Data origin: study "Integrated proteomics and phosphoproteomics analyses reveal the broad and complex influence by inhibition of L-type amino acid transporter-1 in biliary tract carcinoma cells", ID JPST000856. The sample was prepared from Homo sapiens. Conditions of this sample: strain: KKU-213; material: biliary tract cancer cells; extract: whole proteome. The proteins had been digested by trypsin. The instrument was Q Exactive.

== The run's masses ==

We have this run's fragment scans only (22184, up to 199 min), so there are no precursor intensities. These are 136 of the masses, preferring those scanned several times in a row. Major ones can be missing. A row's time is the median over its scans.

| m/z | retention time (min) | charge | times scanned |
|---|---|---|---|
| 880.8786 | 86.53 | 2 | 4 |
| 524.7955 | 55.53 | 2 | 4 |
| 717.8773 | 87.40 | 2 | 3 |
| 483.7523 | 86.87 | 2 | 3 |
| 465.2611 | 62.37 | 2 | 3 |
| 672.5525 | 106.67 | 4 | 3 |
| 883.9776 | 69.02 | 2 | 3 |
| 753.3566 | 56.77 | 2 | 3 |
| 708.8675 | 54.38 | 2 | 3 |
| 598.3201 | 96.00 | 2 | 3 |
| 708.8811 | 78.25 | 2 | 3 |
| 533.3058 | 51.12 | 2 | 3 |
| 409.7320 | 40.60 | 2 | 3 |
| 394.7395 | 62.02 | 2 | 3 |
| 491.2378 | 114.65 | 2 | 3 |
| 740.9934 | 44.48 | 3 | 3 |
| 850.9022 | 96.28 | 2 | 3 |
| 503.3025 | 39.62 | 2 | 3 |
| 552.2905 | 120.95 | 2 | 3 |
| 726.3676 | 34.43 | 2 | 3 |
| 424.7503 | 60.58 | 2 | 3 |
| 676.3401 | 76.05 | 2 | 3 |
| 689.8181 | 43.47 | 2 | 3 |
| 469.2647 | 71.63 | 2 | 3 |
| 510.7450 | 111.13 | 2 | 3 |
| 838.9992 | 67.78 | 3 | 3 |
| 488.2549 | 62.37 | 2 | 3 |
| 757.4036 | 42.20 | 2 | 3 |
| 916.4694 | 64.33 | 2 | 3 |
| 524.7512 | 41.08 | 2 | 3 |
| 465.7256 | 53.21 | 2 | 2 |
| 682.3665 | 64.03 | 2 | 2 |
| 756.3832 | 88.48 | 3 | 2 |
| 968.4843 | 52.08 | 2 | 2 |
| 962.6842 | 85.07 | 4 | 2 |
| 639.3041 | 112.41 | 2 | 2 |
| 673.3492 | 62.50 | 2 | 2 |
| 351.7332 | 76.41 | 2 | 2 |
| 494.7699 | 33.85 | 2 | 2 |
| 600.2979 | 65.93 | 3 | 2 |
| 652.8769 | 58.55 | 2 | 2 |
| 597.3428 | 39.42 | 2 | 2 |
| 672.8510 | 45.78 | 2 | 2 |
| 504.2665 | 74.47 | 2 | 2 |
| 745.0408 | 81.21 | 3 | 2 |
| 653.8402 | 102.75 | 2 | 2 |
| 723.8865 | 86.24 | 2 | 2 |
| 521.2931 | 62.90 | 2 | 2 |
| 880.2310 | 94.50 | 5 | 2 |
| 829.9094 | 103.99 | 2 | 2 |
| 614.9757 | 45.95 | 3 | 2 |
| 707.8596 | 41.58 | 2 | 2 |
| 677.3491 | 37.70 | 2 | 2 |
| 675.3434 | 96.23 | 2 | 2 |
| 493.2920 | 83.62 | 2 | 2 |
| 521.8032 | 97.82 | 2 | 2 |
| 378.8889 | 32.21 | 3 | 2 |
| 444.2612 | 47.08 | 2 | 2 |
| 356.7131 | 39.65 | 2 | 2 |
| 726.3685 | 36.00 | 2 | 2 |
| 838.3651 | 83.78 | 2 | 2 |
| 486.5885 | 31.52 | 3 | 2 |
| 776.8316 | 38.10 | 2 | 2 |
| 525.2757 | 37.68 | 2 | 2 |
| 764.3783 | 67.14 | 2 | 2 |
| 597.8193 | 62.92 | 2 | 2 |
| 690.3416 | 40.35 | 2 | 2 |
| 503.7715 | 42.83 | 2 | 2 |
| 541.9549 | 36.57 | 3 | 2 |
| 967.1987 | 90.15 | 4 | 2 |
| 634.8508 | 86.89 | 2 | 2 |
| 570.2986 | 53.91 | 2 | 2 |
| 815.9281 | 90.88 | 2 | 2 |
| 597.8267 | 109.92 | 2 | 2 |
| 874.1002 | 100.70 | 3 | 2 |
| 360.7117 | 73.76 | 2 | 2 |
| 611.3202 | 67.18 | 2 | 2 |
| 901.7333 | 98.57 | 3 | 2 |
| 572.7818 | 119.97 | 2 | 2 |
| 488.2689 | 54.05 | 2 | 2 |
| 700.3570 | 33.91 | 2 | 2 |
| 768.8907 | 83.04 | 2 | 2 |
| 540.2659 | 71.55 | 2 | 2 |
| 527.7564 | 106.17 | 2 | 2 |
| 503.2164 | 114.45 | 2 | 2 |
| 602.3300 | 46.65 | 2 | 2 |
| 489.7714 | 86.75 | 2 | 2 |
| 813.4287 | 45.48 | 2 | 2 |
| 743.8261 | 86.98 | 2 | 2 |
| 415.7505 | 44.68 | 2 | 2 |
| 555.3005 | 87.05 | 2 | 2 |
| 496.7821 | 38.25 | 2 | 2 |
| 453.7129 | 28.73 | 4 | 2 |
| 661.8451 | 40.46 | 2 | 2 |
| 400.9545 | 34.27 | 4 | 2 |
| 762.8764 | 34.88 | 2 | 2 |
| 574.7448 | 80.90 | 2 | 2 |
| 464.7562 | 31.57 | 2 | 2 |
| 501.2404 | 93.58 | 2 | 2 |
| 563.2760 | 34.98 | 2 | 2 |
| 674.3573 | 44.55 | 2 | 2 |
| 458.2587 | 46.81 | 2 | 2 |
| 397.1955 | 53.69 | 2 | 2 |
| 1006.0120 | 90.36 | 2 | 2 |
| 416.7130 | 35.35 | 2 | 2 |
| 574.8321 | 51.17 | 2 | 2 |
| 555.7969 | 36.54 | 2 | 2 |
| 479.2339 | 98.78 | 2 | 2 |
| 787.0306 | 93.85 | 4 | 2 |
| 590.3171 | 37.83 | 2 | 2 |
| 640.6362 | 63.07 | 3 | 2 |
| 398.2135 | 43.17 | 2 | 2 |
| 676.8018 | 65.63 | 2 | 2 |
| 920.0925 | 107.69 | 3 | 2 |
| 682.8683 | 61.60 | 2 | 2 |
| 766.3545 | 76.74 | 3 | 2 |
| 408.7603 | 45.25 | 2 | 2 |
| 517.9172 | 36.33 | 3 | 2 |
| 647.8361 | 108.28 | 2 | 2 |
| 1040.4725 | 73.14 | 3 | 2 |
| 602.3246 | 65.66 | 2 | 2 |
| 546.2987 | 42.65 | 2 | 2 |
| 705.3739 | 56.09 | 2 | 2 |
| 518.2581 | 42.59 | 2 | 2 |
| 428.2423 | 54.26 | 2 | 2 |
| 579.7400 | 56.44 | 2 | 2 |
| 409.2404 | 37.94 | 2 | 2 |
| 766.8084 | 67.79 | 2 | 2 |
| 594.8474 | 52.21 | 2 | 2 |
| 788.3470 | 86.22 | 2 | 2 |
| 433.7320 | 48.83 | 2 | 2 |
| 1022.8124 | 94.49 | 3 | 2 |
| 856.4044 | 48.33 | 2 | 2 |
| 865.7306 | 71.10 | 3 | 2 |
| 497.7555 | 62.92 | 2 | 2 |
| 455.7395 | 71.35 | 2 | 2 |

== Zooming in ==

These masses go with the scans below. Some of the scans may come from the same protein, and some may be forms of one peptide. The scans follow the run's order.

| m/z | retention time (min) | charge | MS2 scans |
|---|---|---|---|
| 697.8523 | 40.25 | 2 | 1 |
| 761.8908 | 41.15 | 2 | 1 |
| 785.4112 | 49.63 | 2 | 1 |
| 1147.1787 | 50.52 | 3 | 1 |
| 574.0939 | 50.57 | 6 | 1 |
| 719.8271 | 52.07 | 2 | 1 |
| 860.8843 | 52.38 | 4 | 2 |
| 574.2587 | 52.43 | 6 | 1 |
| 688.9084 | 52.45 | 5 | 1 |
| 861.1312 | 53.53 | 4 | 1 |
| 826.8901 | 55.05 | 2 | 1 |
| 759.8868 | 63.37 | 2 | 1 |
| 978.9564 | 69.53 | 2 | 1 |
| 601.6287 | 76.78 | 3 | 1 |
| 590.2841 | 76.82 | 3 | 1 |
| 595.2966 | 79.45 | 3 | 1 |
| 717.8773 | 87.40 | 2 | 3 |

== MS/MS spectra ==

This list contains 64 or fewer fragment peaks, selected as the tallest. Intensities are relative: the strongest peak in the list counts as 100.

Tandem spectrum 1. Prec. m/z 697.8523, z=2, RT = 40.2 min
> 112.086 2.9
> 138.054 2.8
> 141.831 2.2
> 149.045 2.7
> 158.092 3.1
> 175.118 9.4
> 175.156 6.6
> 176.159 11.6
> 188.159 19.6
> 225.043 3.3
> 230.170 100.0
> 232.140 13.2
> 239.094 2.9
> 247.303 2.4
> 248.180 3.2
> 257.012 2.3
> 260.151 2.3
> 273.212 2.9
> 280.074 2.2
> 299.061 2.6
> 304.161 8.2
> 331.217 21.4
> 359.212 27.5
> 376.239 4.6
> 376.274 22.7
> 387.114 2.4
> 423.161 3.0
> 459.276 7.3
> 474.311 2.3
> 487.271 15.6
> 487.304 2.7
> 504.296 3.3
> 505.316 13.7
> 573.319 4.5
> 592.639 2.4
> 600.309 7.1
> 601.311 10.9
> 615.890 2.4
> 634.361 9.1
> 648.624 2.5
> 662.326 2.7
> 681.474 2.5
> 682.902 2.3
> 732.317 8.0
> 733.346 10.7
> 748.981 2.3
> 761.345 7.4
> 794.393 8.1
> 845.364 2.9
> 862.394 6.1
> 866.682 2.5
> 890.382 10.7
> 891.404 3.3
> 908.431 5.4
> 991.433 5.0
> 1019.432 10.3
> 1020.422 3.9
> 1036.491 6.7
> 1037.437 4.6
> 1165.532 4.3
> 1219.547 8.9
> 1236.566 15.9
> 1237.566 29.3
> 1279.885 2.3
Labelled peaks: 230.17 [whole tag]; 359.21 [b1]; 376.27 [y1]; 331.22 [a1]; 487.27 [b2]; 505.32 [y2]; 601.31 [b3]; 890.38 [b5]; 733.35 [a4]; 1019.43 [b6]; 634.36 [y3]; 794.39 [y4]; 761.35 [b4]; 459.28 [a2]; 1036.49 [y6]; 862.39 [a5]; 908.43 [y5]; 991.43 [a6]; 573.32 [a3]; 891.40 [y5-NH3]; 487.30 [y2-H2O]
Best candidate: (+229.16)-EQNC(+57.02)EEK(+229.16), 99%
From: RNA-binding region-containing protein 3 (RNPC3, Q96LT9)

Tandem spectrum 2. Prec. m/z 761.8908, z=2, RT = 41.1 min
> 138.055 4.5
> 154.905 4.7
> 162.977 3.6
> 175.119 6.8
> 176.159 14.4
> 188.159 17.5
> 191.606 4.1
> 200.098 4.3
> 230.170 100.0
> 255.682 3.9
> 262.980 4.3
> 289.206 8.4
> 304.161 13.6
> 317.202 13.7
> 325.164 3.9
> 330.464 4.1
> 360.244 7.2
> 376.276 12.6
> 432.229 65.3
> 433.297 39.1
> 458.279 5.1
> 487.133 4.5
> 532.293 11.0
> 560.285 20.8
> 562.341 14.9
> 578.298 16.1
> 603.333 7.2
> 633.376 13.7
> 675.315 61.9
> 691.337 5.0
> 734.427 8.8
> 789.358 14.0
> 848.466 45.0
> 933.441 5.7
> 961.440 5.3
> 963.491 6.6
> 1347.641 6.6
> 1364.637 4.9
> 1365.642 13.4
Labelled peaks: 230.17 [whole tag]; 432.23 [b2]; 675.32 [b4]; 848.47 [y6]; 433.30 [y2]; 560.29 [b3]; 562.34 [y3]; 789.36 [b5]; 633.38 [y4]; 317.20 [b1]; 376.28 [y1]; 532.29 [a3]; 734.43 [y5]; 289.21 [a1]; 963.49 [y7]; 933.44 [a7]; 961.44 [b7]
Best candidate: (+229.16)-SDQN(+0.98)NTAEGK(+229.16), 99%
From: THUMP domain-containing protein 1 (THUMPD1, Q9NXG2)

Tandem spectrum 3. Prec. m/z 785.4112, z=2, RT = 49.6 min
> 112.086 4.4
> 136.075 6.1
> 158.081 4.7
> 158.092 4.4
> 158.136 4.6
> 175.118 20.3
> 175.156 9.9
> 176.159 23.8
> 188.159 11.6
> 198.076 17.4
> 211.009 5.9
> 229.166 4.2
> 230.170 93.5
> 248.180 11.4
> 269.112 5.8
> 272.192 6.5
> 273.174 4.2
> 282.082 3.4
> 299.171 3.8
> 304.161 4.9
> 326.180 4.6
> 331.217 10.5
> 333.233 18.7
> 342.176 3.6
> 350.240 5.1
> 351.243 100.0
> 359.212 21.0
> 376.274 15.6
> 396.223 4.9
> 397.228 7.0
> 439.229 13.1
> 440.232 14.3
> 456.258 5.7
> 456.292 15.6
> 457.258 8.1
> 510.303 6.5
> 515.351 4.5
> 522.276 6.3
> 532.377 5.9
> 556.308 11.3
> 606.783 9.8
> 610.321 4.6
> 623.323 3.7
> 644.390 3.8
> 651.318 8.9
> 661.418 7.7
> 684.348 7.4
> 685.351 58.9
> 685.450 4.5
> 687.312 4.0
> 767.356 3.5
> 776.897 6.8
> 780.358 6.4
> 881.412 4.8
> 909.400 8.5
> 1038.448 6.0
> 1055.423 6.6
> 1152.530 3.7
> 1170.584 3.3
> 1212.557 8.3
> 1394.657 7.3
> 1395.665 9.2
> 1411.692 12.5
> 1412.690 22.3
Labelled peaks: 230.17 [whole tag]; 359.21 [b1]; 376.27 [y1]; 331.22 [a1]; 651.32 [b3]; 909.40 [b5]; 661.42 [y3]; 776.90 [precursor-NH3^2]; 780.36 [b4]; 522.28 [b2]; 136.08 [immonium Y]; 1038.45 [b6]; 532.38 [y2]; 881.41 [a5]; 515.35 [y2-NH3]; 112.09 [immonium R-NH3]; 644.39 [y3-NH3]; 623.32 [a3]
Best candidate: (+229.16)-EYEEEERK(+229.16), 99%
From: Hsp90 co-chaperone Cdc37 (CDC37, Q16543)

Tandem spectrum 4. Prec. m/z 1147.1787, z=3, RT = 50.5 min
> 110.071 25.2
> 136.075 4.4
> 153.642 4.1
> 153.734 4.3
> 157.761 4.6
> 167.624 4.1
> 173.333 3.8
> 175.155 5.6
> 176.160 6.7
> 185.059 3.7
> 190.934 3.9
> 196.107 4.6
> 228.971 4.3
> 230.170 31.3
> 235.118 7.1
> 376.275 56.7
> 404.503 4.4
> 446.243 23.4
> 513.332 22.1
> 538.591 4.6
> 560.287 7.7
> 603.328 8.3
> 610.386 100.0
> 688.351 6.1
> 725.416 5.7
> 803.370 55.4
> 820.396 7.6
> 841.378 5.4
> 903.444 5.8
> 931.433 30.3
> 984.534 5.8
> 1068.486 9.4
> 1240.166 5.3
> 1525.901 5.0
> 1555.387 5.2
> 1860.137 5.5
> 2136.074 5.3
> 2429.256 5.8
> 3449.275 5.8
Labelled peaks: 610.39 [y3]; 376.28 [y1]; 803.37 [b6]; 230.17 [whole tag]; 931.43 [b7]; 110.07 [immonium H]; 446.24 [b2]; 513.33 [y2]; 1068.49 [b8]; 560.29 [b3]; 235.12 [int. PH]; 688.35 [b5]; 725.42 [y4]; 136.08 [immonium Y]
Best candidate: (+229.16)-TDNAGDQHGGGGGGGGGAGAAGGGGGGENYDDPHK(+229.16), 90%
From: Heterogeneous nuclear ribonucleoprotein L (HNRNPL, P14866)

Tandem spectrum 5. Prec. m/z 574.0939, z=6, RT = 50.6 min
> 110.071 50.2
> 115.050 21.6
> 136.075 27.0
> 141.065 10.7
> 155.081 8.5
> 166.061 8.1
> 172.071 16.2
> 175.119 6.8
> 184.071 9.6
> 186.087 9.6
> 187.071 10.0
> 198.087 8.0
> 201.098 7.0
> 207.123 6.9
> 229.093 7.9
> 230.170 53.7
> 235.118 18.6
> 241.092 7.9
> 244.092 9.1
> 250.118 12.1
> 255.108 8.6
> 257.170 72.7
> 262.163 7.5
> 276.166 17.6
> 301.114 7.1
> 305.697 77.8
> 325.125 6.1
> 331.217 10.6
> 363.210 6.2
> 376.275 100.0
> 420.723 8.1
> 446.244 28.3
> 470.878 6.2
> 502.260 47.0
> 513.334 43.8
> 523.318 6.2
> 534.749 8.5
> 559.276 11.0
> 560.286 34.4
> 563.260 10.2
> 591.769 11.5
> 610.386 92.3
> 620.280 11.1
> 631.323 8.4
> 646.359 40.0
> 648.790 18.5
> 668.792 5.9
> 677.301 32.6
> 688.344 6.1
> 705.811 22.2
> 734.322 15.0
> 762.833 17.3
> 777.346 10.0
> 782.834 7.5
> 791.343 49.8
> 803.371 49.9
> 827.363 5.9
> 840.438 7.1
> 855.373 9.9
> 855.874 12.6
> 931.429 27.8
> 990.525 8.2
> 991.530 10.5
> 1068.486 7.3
Same neutral mass as scan 4, in a different charge state and at about the same time. Recurring here: that scan's b3, b5, b6, b7, b8, y1, y2 and y3.
Labelled peaks: 376.28 [y1]; 610.39 [y3]; 305.70 [y3^2]; 257.17 [y2^2]; 230.17 [whole tag]; 110.07 [immonium H]; 803.37 [b6]; 791.34 [b17^2]; 502.26 [y6^2]; 513.33 [y2]; 560.29 [b3]; 677.30 [b13^2]; 446.24 [b2]; 931.43 [b7]; 136.08 [immonium Y]; 705.81 [b14^2]; 115.05 [int. GG]; 235.12 [int. PH]; 648.79 [b12^2]; 762.83 [b16^2]; 172.07 [int. GGG]; 734.32 [b15^2]; 855.87 [b19^2+i]; 591.77 [b10^2]; 620.28 [b11^2]; 559.28 [y7^2]; 331.22 [b1]; 563.26 [b9^2]; 187.07 [int. GE]; 855.37 [b19^2]; 186.09 [int. NA]; 244.09 [int. DQ]; 534.75 [b8^2]; 631.32 [b4]; 420.72 [y5^2]; 229.09 [int. GGGG]; 782.83 [b17-NH3^2]; 1068.49 [b8]; 840.44 [y5]; 301.11 [int. DNA]; 207.12 [int. PH-CO]; 363.21 [y4^2]; 688.34 [b5]; 668.79 [b13-NH3^2]
Best candidate: (+229.16)-TDNAGDQHGGGGGGGGGAGAAGGGGGGENYDDPHK(+229.16), 99%
From: Heterogeneous nuclear ribonucleoprotein L (HNRNPL, P14866)

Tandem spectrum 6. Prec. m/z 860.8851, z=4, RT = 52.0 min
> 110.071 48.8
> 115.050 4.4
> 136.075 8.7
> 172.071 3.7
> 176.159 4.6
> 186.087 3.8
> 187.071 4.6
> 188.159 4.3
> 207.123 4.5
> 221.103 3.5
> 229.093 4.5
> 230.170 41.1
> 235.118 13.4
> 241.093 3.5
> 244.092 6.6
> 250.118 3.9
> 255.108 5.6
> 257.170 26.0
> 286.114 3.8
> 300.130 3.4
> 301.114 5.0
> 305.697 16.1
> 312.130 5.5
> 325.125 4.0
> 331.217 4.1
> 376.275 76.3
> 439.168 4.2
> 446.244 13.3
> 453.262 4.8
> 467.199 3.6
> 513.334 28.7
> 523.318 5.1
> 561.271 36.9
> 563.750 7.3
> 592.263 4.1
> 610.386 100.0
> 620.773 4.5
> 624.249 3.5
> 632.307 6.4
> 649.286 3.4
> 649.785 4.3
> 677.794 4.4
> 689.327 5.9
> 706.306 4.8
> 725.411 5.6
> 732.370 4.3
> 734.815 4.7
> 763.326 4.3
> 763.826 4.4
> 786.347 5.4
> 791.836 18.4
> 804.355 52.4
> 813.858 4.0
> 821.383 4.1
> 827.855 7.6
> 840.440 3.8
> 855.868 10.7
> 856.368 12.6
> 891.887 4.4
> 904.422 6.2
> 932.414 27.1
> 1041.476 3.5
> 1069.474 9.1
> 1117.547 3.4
Against scan 5, this peptide measures about 0.99 Da heavier. Recurring here: scan 5's b1, b2, y1, y2, y2^2, y3, y3^2 and y5. Shifted by that mass: that scan's b3 to 561.27, b4 to 632.31, b5 to 689.33, b6 to 804.36, b7 to 932.41.
Labelled peaks: 610.39 [y3]; 376.28 [y1]; 804.36 [b6]; 110.07 [immonium H]; 230.17 [whole tag]; 561.27 [b3]; 513.33 [y2]; 932.41 [b7]; 257.17 [y2^2]; 791.84 [b17^2]; 305.70 [y3^2]; 235.12 [int. PH]; 446.24 [b2]; 856.37 [b19^2+i]; 855.87 [b19^2]; 1069.47 [b8]; 136.08 [immonium Y]; 563.75 [b9^2]; 244.09 [int. DQ]; 632.31 [b4]; 904.42 [a7]; 689.33 [b5]; 725.41 [y4]; 786.35 [b6-H2O]; 301.11 [int. GDQ]; 706.31 [b14^2]; 734.82 [b15^2]; 187.07 [int. N(+0.98)A]; 207.12 [int. PH-CO]; 229.09 [int. GGGG]; 620.77 [b11^2]; 763.83 [b16^2+i]; 677.79 [b13^2]; 115.05 [int. GG]; 649.79 [b12^2+i]; 763.33 [b16^2]; 821.38 [y15-H2O^2]; 592.26 [b10^2]; 331.22 [b1]; 186.09 [int. GGA]; 840.44 [y5]; 172.07 [int. GGG]; 1041.48 [a8]; 1117.55 [y7]; 649.29 [b12^2]
Best candidate: (+229.16)-TDN(+0.98)AGDQHGGGGGGGGGAGAAGGGGGGENYDDPHK(+229.16), 99%
From: Heterogeneous nuclear ribonucleoprotein L (HNRNPL, P14866)

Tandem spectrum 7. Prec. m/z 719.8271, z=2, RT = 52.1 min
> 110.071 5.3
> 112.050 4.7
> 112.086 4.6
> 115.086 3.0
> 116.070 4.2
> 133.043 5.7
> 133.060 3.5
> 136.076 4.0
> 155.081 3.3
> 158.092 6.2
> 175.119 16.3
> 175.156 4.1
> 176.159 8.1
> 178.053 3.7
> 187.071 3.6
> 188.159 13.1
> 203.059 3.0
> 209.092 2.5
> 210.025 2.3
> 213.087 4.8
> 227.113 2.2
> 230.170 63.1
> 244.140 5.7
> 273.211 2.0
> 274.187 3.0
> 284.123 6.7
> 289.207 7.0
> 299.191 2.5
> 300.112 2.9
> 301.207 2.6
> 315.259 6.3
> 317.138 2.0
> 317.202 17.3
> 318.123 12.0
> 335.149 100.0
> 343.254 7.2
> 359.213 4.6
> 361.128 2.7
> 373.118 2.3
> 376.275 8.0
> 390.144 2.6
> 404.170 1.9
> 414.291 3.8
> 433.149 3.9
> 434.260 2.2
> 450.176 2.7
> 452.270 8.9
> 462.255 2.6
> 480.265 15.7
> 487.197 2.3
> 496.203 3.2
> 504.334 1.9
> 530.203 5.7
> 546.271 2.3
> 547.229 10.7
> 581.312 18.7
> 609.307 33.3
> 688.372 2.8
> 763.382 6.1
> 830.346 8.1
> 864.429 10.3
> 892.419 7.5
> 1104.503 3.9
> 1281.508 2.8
Labelled peaks: 335.15 [y2]; 230.17 [whole tag]; 609.31 [b3]; 581.31 [a3]; 317.20 [b1]; 175.12 [y1]; 480.27 [b2]; 318.12 [y2-NH3]; 547.23 [y4]; 864.43 [a6]; 452.27 [a2]; 830.35 [y7]; 892.42 [b6]; 289.21 [a1]; 284.12 [int. EPG]; 158.09 [y1-NH3]; 763.38 [b5]; 133.04 [immonium C(cam)]; 530.20 [y4-NH3]; 213.09 [int. PN(+0.98)]; 112.09 [immonium R-NH3]; 136.08 [immonium Y]; 1104.50 [b8]; 433.15 [y3-NH3]; 187.07 [int. GE]; 155.08 [int. PG]; 496.20 [int. PGEPN(+0.98)]; 450.18 [y3]; 462.26 [b2-H2O]; 373.12 [int. PN(+0.98)C(+57.02)]; 317.14 [y2-H2O]
Best candidate: (+229.16)-SYEPGEPN(+0.98)C(+57.02)R, 99%
From: RNA-binding region-containing protein 3 (RNPC3, Q96LT9)

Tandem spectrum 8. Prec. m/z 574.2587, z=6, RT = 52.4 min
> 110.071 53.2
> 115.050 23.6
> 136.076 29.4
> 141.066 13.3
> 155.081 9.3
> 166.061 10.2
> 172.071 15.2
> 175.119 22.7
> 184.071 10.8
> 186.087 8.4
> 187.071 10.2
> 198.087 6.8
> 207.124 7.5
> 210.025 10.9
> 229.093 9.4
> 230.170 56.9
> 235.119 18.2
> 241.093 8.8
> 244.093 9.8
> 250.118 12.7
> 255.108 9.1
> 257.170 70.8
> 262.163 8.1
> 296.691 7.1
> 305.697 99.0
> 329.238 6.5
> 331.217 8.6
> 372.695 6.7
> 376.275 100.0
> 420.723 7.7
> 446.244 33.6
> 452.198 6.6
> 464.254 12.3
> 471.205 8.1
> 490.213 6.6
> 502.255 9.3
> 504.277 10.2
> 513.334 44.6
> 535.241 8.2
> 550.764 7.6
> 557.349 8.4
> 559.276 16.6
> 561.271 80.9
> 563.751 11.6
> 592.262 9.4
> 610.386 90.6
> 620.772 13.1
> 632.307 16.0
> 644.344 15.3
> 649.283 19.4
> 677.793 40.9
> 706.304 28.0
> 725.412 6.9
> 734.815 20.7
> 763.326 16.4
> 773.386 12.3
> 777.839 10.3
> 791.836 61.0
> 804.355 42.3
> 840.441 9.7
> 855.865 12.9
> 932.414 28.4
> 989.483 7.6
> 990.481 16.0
The same neutral mass as scan 6, at another charge and at about the same time. Recurring here: that scan's b19^2, y1, y2, y2^2, y3, y3^2, y4 and y5.
Labelled peaks: 376.28 [y1]; 305.70 [y3^2]; 610.39 [y3]; 561.27 [b3]; 257.17 [y2^2]; 791.84 [b17^2]; 230.17 [whole tag]; 110.07 [immonium H]; 513.33 [y2]; 804.36 [b6]; 677.79 [b13^2]; 446.24 [b2]; 136.08 [immonium Y]; 932.41 [b7]; 706.30 [b14^2]; 115.05 [int. GG]; 734.82 [b15^2]; 649.28 [b12^2]; 235.12 [int. PH]; 559.28 [y7^2]; 763.33 [b16^2]; 632.31 [b4]; 172.07 [int. GGG]; 620.77 [b11^2]; 855.87 [b19^2]; 563.75 [b9^2]; 187.07 [int. N(+0.98)A]; 244.09 [int. DQ]; 840.44 [y5]; 229.09 [int. GGGG]; 592.26 [b10^2]; 502.26 [y6^2]; 331.22 [b1]; 186.09 [int. GGA]; 535.24 [b8^2]; 420.72 [y5^2]; 550.76 [y7-NH3^2]; 207.12 [int. PH-CO]; 725.41 [y4]
Best candidate: (+229.16)-TDN(+0.98)AGDQHGGGGGGGGGAGAAGGGGGGENYDDPHK(+229.16), 99%
From: Heterogeneous nuclear ribonucleoprotein L (HNRNPL, P14866)

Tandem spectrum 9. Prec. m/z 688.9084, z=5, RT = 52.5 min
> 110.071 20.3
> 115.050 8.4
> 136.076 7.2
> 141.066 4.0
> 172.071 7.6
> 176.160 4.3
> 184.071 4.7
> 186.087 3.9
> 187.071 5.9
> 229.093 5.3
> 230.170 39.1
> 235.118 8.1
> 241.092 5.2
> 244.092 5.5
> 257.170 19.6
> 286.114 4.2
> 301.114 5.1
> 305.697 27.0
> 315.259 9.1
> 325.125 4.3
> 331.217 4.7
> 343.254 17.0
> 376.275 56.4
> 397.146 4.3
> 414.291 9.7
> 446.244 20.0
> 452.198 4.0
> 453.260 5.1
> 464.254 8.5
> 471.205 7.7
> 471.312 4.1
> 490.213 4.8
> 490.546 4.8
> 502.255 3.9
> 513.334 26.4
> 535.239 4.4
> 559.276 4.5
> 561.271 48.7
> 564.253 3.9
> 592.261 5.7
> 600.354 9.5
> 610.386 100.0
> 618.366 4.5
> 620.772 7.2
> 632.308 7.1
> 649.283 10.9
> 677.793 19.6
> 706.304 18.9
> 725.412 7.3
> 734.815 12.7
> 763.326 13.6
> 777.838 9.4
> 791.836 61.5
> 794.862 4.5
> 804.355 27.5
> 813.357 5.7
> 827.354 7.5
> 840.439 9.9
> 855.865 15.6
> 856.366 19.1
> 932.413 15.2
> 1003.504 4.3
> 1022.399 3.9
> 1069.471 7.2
Same neutral mass as scan 8, at another charge and at about the same time. Recurring here: scan 8's y2, y2^2, y3, y3^2, y4, y5, y6^2 and y7^2.
Labelled peaks: 610.39 [y3]; 791.84 [b17^2]; 376.28 [y1]; 561.27 [b3]; 230.17 [whole tag]; 804.36 [b6]; 305.70 [y3^2]; 513.33 [y2]; 110.07 [immonium H]; 446.24 [b2]; 257.17 [y2^2]; 677.79 [b13^2]; 856.37 [b19^2+i]; 706.30 [b14^2]; 855.87 [b19^2]; 932.41 [b7]; 763.33 [b16^2]; 734.82 [b15^2]; 649.28 [b12^2]; 840.44 [y5]; 115.05 [int. GG]; 235.12 [int. PH]; 172.07 [int. GGG]; 827.35 [b18^2]; 725.41 [y4]; 620.77 [b11^2]; 136.08 [immonium Y]; 1069.47 [b8]; 632.31 [b4]; 187.07 [int. N(+0.98)A]; 592.26 [b10^2]; 244.09 [int. DQ]; 229.09 [int. GGGG]; 301.11 [int. GDQ]; 331.22 [b1]; 794.86 [y14^2]; 559.28 [y7^2]; 535.24 [b8^2]; 1003.50 [y6]; 186.09 [int. GGA]; 502.26 [y6^2]
Best candidate: (+229.16)-TDN(+0.98)AGDQHGGGGGGGGGAGAAGGGGGGENYDDPHK(+229.16), 99%
From: Heterogeneous nuclear ribonucleoprotein L (HNRNPL, P14866)

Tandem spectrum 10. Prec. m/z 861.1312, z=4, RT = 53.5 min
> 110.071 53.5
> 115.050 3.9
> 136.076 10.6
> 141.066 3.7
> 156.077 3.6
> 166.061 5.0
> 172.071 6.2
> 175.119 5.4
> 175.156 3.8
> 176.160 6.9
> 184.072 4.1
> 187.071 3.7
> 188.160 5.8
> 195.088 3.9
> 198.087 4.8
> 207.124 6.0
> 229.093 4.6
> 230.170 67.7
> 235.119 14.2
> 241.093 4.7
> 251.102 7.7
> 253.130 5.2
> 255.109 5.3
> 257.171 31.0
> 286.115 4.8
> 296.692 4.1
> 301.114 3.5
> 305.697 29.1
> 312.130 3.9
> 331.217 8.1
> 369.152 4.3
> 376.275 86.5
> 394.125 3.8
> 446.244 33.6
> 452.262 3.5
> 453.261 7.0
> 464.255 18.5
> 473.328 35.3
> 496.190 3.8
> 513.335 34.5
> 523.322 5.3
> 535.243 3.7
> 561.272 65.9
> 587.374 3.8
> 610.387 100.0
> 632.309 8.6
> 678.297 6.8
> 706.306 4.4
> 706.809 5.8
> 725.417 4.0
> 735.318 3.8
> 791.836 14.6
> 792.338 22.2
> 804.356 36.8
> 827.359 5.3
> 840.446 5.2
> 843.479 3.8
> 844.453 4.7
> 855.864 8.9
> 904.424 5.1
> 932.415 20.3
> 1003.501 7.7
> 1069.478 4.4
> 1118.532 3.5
Compared with scan 6, the neutral mass is about 0.98 Da heavier. The peaks in common include scan 6's b19^2, y1, y2, y2^2, y3, y3^2, y4 and y5. Shifted by that mass: that scan's y7 to 1118.53.
Labelled peaks: 610.39 [y3]; 376.28 [y1]; 230.17 [whole tag]; 561.27 [b3]; 110.07 [immonium H]; 804.36 [b6]; 513.34 [y2]; 446.24 [b2]; 257.17 [y2^2]; 305.70 [y3^2]; 792.34 [b17^2+i]; 932.42 [b7]; 791.84 [b17^2]; 235.12 [int. PH]; 136.08 [immonium Y]; 855.86 [b19^2]; 632.31 [b4]; 331.22 [b1]; 1003.50 [y6]; 172.07 [int. GGG]; 207.12 [int. PH-CO]; 706.81 [b14^2+i]; 827.36 [b18^2]; 840.45 [y5]; 904.42 [a7]; 229.09 [int. GGGG]; 1069.48 [b8]; 706.31 [b14^2]; 725.42 [y4]; 115.05 [int. GG]; 195.09 [int. HG]; 394.13 [int. N(+0.98)YD]; 187.07 [int. N(+0.98)A]; 535.24 [b8^2]; 301.11 [int. GDQ]; 1118.53 [y7]
Best candidate: (+229.16)-TDN(+0.98)AGDQHGGGGGGGGGAGAAGGGGGGEN(+0.98)YDDPHK(+229.16), 95%
From: Heterogeneous nuclear ribonucleoprotein L (HNRNPL, P14866)

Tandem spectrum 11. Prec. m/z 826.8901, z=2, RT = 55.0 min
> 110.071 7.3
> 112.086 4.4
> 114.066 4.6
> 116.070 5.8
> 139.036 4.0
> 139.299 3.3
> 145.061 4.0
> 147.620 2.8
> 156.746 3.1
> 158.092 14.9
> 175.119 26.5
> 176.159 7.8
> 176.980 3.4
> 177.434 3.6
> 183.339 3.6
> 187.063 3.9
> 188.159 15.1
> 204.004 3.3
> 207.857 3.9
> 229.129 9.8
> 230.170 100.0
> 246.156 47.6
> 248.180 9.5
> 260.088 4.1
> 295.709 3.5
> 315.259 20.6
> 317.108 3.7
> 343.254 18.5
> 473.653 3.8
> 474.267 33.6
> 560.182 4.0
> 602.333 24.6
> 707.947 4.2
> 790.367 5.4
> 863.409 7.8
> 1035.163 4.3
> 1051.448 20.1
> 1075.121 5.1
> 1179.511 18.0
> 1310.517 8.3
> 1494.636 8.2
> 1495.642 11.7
Labelled peaks: 230.17 [whole tag]; 246.16 [y2]; 474.27 [y4]; 175.12 [y1]; 602.33 [b4]; 315.26 [a1]; 1051.45 [y10]; 343.25 [b1]; 1179.51 [b10]; 158.09 [y1-NH3]; 229.13 [y2-NH3]; 1310.52 [y13]; 863.41 [b6]; 790.37 [y8]; 112.09 [immonium R-NH3]; 260.09 [int. SGD]; 145.06 [int. SG]; 317.11 [int. SGGD]
Best candidate: (+229.16)-ISGDTC(+57.02)SGGDVEAR, 90%
From: Sortilin-related receptor (SORL1, Q92673)

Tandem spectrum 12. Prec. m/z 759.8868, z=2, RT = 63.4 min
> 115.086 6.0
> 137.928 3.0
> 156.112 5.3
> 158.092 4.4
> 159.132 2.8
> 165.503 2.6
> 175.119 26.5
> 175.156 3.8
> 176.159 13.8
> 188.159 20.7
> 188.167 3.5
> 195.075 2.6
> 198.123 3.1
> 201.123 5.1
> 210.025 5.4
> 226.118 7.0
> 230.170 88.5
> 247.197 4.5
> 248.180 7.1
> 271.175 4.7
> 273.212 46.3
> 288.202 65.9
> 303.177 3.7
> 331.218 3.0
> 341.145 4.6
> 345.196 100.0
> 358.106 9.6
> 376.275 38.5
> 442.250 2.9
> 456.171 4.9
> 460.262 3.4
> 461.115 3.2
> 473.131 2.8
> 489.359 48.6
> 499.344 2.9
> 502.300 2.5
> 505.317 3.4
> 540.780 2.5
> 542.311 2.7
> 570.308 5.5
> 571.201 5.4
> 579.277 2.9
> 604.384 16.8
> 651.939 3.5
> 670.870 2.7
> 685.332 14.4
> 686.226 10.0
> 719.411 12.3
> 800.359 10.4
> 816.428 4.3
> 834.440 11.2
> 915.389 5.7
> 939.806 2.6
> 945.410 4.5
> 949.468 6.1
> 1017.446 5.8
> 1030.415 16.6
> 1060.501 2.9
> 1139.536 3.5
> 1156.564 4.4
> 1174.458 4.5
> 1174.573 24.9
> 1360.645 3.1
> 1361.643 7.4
Labelled peaks: 345.20 [b1]; 230.17 [whole tag]; 489.36 [y2]; 376.28 [y1]; 1174.57 [y8]; 604.38 [y3]; 1030.42 [b7]; 685.33 [b4]; 719.41 [y4]; 834.44 [y5]; 800.36 [b5]; 686.23 [int. PQDDDD]; 226.12 [int. PQ]; 949.47 [y6]; 915.39 [b6]; 570.31 [b3]; 571.20 [int. PQDDD]; 456.17 [int. PQDD]; 341.15 [int. PQD]; 1156.56 [y8-H2O]; 816.43 [y5-H2O]; 461.12 [int. DDDD]; 198.12 [int. PQ-CO]; 579.28 [y8-NH3^2]; 1060.50 [y7-NH3]; 442.25 [b2]; 542.31 [a3]
Best candidate: (+229.16)-DPQDDDDLK(+229.16), 99%
From: Transcriptional adapter 1 (TADA1, Q96BN2)

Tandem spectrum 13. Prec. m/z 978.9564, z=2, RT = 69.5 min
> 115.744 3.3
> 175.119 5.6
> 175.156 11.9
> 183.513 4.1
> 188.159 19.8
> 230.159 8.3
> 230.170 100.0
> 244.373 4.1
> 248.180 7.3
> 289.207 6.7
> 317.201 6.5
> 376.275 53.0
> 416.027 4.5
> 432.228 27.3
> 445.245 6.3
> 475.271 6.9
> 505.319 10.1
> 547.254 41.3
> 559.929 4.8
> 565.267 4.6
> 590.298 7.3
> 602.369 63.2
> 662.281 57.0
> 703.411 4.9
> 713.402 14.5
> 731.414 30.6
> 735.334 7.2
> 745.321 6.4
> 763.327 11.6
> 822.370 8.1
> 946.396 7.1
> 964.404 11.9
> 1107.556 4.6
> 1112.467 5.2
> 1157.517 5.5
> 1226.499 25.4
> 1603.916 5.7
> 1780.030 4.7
Labelled peaks: 230.17 [whole tag]; 602.37 [y3]; 662.28 [b4]; 376.28 [y1]; 547.25 [b3]; 731.41 [y4]; 432.23 [b2]; 1226.50 [b9]; 713.40 [y4-H2O]; 964.40 [b7]; 763.33 [b5]; 505.32 [y2]; 735.33 [a5]; 946.40 [b7-H2O]; 289.21 [a1]; 317.20 [b1]; 745.32 [b5-H2O]; 1107.56 [y7]
Best candidate: (+229.16)-SDDDTSNFDEPEK(+229.16), 99%
From: Citron Rho-interacting kinase (CIT, O14578)

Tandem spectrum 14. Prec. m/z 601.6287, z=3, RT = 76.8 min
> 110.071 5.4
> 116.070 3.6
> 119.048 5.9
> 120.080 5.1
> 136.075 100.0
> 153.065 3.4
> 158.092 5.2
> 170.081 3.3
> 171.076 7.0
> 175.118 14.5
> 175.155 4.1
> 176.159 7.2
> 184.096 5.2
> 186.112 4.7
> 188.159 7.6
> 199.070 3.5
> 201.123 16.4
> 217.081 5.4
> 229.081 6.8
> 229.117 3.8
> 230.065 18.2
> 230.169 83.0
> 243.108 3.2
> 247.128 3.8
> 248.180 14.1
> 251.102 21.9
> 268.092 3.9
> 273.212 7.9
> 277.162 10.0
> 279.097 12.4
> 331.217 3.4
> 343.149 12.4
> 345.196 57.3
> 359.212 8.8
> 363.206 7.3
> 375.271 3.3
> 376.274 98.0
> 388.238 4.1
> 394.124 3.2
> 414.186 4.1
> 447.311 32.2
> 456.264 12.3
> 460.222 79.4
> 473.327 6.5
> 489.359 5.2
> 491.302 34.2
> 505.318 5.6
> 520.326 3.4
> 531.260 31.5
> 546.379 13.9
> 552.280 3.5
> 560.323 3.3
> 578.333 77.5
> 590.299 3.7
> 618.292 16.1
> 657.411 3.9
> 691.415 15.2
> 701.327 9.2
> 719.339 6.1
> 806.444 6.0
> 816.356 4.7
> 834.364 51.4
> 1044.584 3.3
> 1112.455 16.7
Labelled peaks: 136.08 [immonium Y]; 376.27 [y1]; 230.17 [whole tag]; 460.22 [b2]; 578.33 [y3]; 345.20 [b1]; 834.36 [b6]; 491.30 [y2]; 531.26 [b3]; 251.10 [int. DY-CO]; 1112.46 [b8]; 201.12 [int. LS]; 618.29 [b4]; 691.42 [y4]; 279.10 [int. DY]; 701.33 [b5-H2O]; 719.34 [b5]; 806.44 [y5]; 217.08 [int. TD]; 816.36 [b6-H2O]; 229.12 [int. DL]; 590.30 [a4]; 199.07 [int. TD-H2O]; 560.32 [y3-H2O]; 394.12 [int. DYD]
Best candidate: (+229.16)-N(+0.98)N(+0.98)ASTDYDLSDK(+229.16), 99%
From: Large ribosomal subunit protein uL3 (RPL3, P39023)

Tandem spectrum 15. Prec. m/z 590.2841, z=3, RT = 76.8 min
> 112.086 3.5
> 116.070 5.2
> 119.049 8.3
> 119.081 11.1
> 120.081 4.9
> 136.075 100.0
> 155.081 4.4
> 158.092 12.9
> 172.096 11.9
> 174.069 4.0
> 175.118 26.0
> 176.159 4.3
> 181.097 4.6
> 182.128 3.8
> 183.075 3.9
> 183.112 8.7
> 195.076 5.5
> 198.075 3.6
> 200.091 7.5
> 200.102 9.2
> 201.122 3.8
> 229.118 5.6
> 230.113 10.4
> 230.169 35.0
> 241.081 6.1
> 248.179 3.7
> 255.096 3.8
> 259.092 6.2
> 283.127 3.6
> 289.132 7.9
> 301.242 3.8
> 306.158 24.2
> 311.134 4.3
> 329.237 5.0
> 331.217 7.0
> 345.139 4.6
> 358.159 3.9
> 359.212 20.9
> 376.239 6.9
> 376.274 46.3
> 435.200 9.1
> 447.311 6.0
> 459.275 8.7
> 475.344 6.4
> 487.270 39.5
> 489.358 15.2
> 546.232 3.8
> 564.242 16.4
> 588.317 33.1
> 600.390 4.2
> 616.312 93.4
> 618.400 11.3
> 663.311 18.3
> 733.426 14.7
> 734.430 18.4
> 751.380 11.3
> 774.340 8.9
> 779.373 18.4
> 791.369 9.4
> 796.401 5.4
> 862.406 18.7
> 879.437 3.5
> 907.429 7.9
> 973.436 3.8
Labelled peaks: 136.08 [immonium Y]; 616.31 [b3]; 487.27 [b2]; 230.17 [whole tag]; 588.32 [a3]; 175.12 [y1]; 306.16 [y2]; 359.21 [b1]; 862.41 [y7]; 779.37 [b4]; 663.31 [y5]; 564.24 [y4]; 158.09 [y1-NH3]; 751.38 [a4]; 791.37 [y6]; 200.10 [int. QA]; 435.20 [y3]; 774.34 [y6-NH3]; 459.28 [a2]; 289.13 [y2-NH3]; 907.43 [b5]; 331.22 [a1]; 259.09 [int. EE]; 241.08 [int. EE-H2O]; 229.12 [int. VE]; 358.16 [int. VEE]; 546.23 [y4-H2O]; 973.44 [y8-NH3]; 201.12 [int. VE-CO]; 879.44 [a5]; 112.09 [immonium R-NH3]
Best candidate: (+229.16)-EQEYQAQVEEMR, 99%
From: Citron Rho-interacting kinase (CIT, O14578)

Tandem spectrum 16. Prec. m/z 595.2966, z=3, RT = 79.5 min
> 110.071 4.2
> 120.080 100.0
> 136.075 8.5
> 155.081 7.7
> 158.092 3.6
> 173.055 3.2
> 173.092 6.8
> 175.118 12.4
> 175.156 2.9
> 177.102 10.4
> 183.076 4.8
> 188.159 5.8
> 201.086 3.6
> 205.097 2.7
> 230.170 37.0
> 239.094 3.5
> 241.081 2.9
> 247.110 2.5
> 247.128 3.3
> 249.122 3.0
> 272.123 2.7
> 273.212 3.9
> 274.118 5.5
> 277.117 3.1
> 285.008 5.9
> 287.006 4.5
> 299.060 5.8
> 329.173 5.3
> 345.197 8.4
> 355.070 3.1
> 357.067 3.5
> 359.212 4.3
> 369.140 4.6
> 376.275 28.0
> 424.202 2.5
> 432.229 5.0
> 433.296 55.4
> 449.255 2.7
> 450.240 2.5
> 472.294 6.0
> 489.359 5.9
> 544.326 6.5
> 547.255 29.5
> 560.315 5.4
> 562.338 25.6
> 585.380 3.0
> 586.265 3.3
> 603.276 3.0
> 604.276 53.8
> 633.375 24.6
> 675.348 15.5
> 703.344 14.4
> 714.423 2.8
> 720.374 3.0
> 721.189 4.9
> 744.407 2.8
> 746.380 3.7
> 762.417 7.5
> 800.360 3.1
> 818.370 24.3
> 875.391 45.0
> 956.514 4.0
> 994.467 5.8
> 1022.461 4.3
Labelled peaks: 120.08 [immonium F]; 433.30 [y2]; 604.28 [b4]; 875.39 [b7]; 230.17 [whole tag]; 547.26 [b3]; 376.28 [y1]; 562.34 [y3]; 633.38 [y4]; 818.37 [b6]; 675.35 [a5]; 703.34 [b5]; 177.10 [int. GF-CO]; 345.20 [b1]; 762.42 [y5]; 173.09 [int. EA-CO]; 544.33 [y3-H2O]; 994.47 [a8]; 432.23 [b2]; 183.08 [int. EA-H2O]; 1022.46 [b8]; 201.09 [int. EA]; 586.27 [b4-H2O]; 173.06 [int. DG]; 277.12 [int. FE]; 800.36 [b6-H2O]; 249.12 [int. FE-CO]; 744.41 [y5-H2O]; 272.12 [int. DGV]; 205.10 [int. GF]
Best candidate: (+229.16)-DSDGVDGFEAEGK(+229.16), 99%
From: Zinc finger RNA-binding protein (ZFR, Q96KR1)

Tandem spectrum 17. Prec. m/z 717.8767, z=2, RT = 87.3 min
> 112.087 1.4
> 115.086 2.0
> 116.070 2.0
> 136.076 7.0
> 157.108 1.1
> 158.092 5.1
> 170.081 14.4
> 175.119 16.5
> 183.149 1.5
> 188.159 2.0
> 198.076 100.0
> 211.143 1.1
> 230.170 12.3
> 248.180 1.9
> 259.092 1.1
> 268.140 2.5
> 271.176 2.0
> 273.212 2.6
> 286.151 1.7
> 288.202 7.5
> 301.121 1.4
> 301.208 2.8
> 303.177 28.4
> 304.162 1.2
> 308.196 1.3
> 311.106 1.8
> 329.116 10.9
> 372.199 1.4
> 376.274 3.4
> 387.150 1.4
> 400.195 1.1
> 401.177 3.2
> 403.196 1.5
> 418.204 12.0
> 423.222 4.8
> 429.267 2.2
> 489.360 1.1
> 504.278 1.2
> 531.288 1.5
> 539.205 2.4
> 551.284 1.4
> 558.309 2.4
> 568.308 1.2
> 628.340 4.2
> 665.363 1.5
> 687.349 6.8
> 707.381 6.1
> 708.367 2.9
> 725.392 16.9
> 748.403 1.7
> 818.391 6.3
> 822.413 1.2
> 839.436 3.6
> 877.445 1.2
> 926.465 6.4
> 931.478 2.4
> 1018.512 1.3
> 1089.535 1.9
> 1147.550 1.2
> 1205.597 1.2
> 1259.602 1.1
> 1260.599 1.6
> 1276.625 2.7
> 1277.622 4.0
Labelled peaks: 175.12 [y1]; 230.17 [whole tag]; 288.20 [y2]; 687.35 [b4]; 818.39 [b5]; 158.09 [y1-NH3]; 301.21 [b1]; 273.21 [a1]; 931.48 [b6]; 558.31 [b3]; 429.27 [b2]; 271.18 [y2-NH3]; 748.40 [y6]; 112.09 [immonium R-NH3]; 1018.51 [b7]; 504.28 [y4]; 1147.55 [b8]; 877.45 [y7]; 157.11 [y1-H2O]
Best candidate: (+229.16)-AQEEMISELR, 99%
From: Citron Rho-interacting kinase (CIT, O14578)

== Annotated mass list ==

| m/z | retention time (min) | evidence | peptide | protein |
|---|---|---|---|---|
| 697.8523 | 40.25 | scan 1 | (+229.16)-EQNC(+57.02)EEK(+229.16) | RNPC3 |
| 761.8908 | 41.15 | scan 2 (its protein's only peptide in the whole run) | (+229.16)-SDQN(+0.98)NTAEGK(+229.16) | THUMPD1 (rests on one peptide) |
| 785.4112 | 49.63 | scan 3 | (+229.16)-EYEEEERK(+229.16) | CDC37 |
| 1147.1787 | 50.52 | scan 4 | (+229.16)-TDNAGDQHGGGGGGGGGAGAAGGGGGGENYDDPHK(+229.16) | HNRNPL |
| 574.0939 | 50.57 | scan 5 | (+229.16)-TDNAGDQHGGGGGGGGGAGAAGGGGGGENYDDPHK(+229.16) | HNRNPL |
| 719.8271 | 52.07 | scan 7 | (+229.16)-SYEPGEPN(+0.98)C(+57.02)R | RNPC3 |
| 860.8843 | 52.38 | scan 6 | (+229.16)-TDN(+0.98)AGDQHGGGGGGGGGAGAAGGGGGGENYDDPHK(+229.16) | HNRNPL |
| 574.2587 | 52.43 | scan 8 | (+229.16)-TDN(+0.98)AGDQHGGGGGGGGGAGAAGGGGGGENYDDPHK(+229.16) | HNRNPL |
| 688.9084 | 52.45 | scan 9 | (+229.16)-TDN(+0.98)AGDQHGGGGGGGGGAGAAGGGGGGENYDDPHK(+229.16) | HNRNPL |
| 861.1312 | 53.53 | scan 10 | (+229.16)-TDN(+0.98)AGDQHGGGGGGGGGAGAAGGGGGGEN(+0.98)YDDPHK(+229.16) | HNRNPL |
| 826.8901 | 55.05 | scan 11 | (+229.16)-ISGDTC(+57.02)SGGDVEAR | SORL1 |
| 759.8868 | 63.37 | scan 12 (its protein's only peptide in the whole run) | (+229.16)-DPQDDDDLK(+229.16) | TADA1 (rests on one peptide) |
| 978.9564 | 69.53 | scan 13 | (+229.16)-SDDDTSNFDEPEK(+229.16) | CIT |
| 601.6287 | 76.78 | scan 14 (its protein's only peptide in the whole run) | (+229.16)-N(+0.98)N(+0.98)ASTDYDLSDK(+229.16) | RPL3 (rests on one peptide) |
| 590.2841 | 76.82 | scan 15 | (+229.16)-EQEYQAQVEEMR | CIT |
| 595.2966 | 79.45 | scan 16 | (+229.16)-DSDGVDGFEAEGK(+229.16) | ZFR |
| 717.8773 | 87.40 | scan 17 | (+229.16)-AQEEMISELR | CIT |

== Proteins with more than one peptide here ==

- Scans 1 and 7: 2 peptides of RNA-binding region-containing protein 3 (RNPC3, Q96LT9). These scans cover residues 340-346 and 412-421 of its 517 residues.
- Scans 13, 15 and 17: 3 peptides of Citron Rho-interacting kinase (CIT, O14578). These scans cover residues 381-393, 554-565 and 804-813 of its 2027 residues.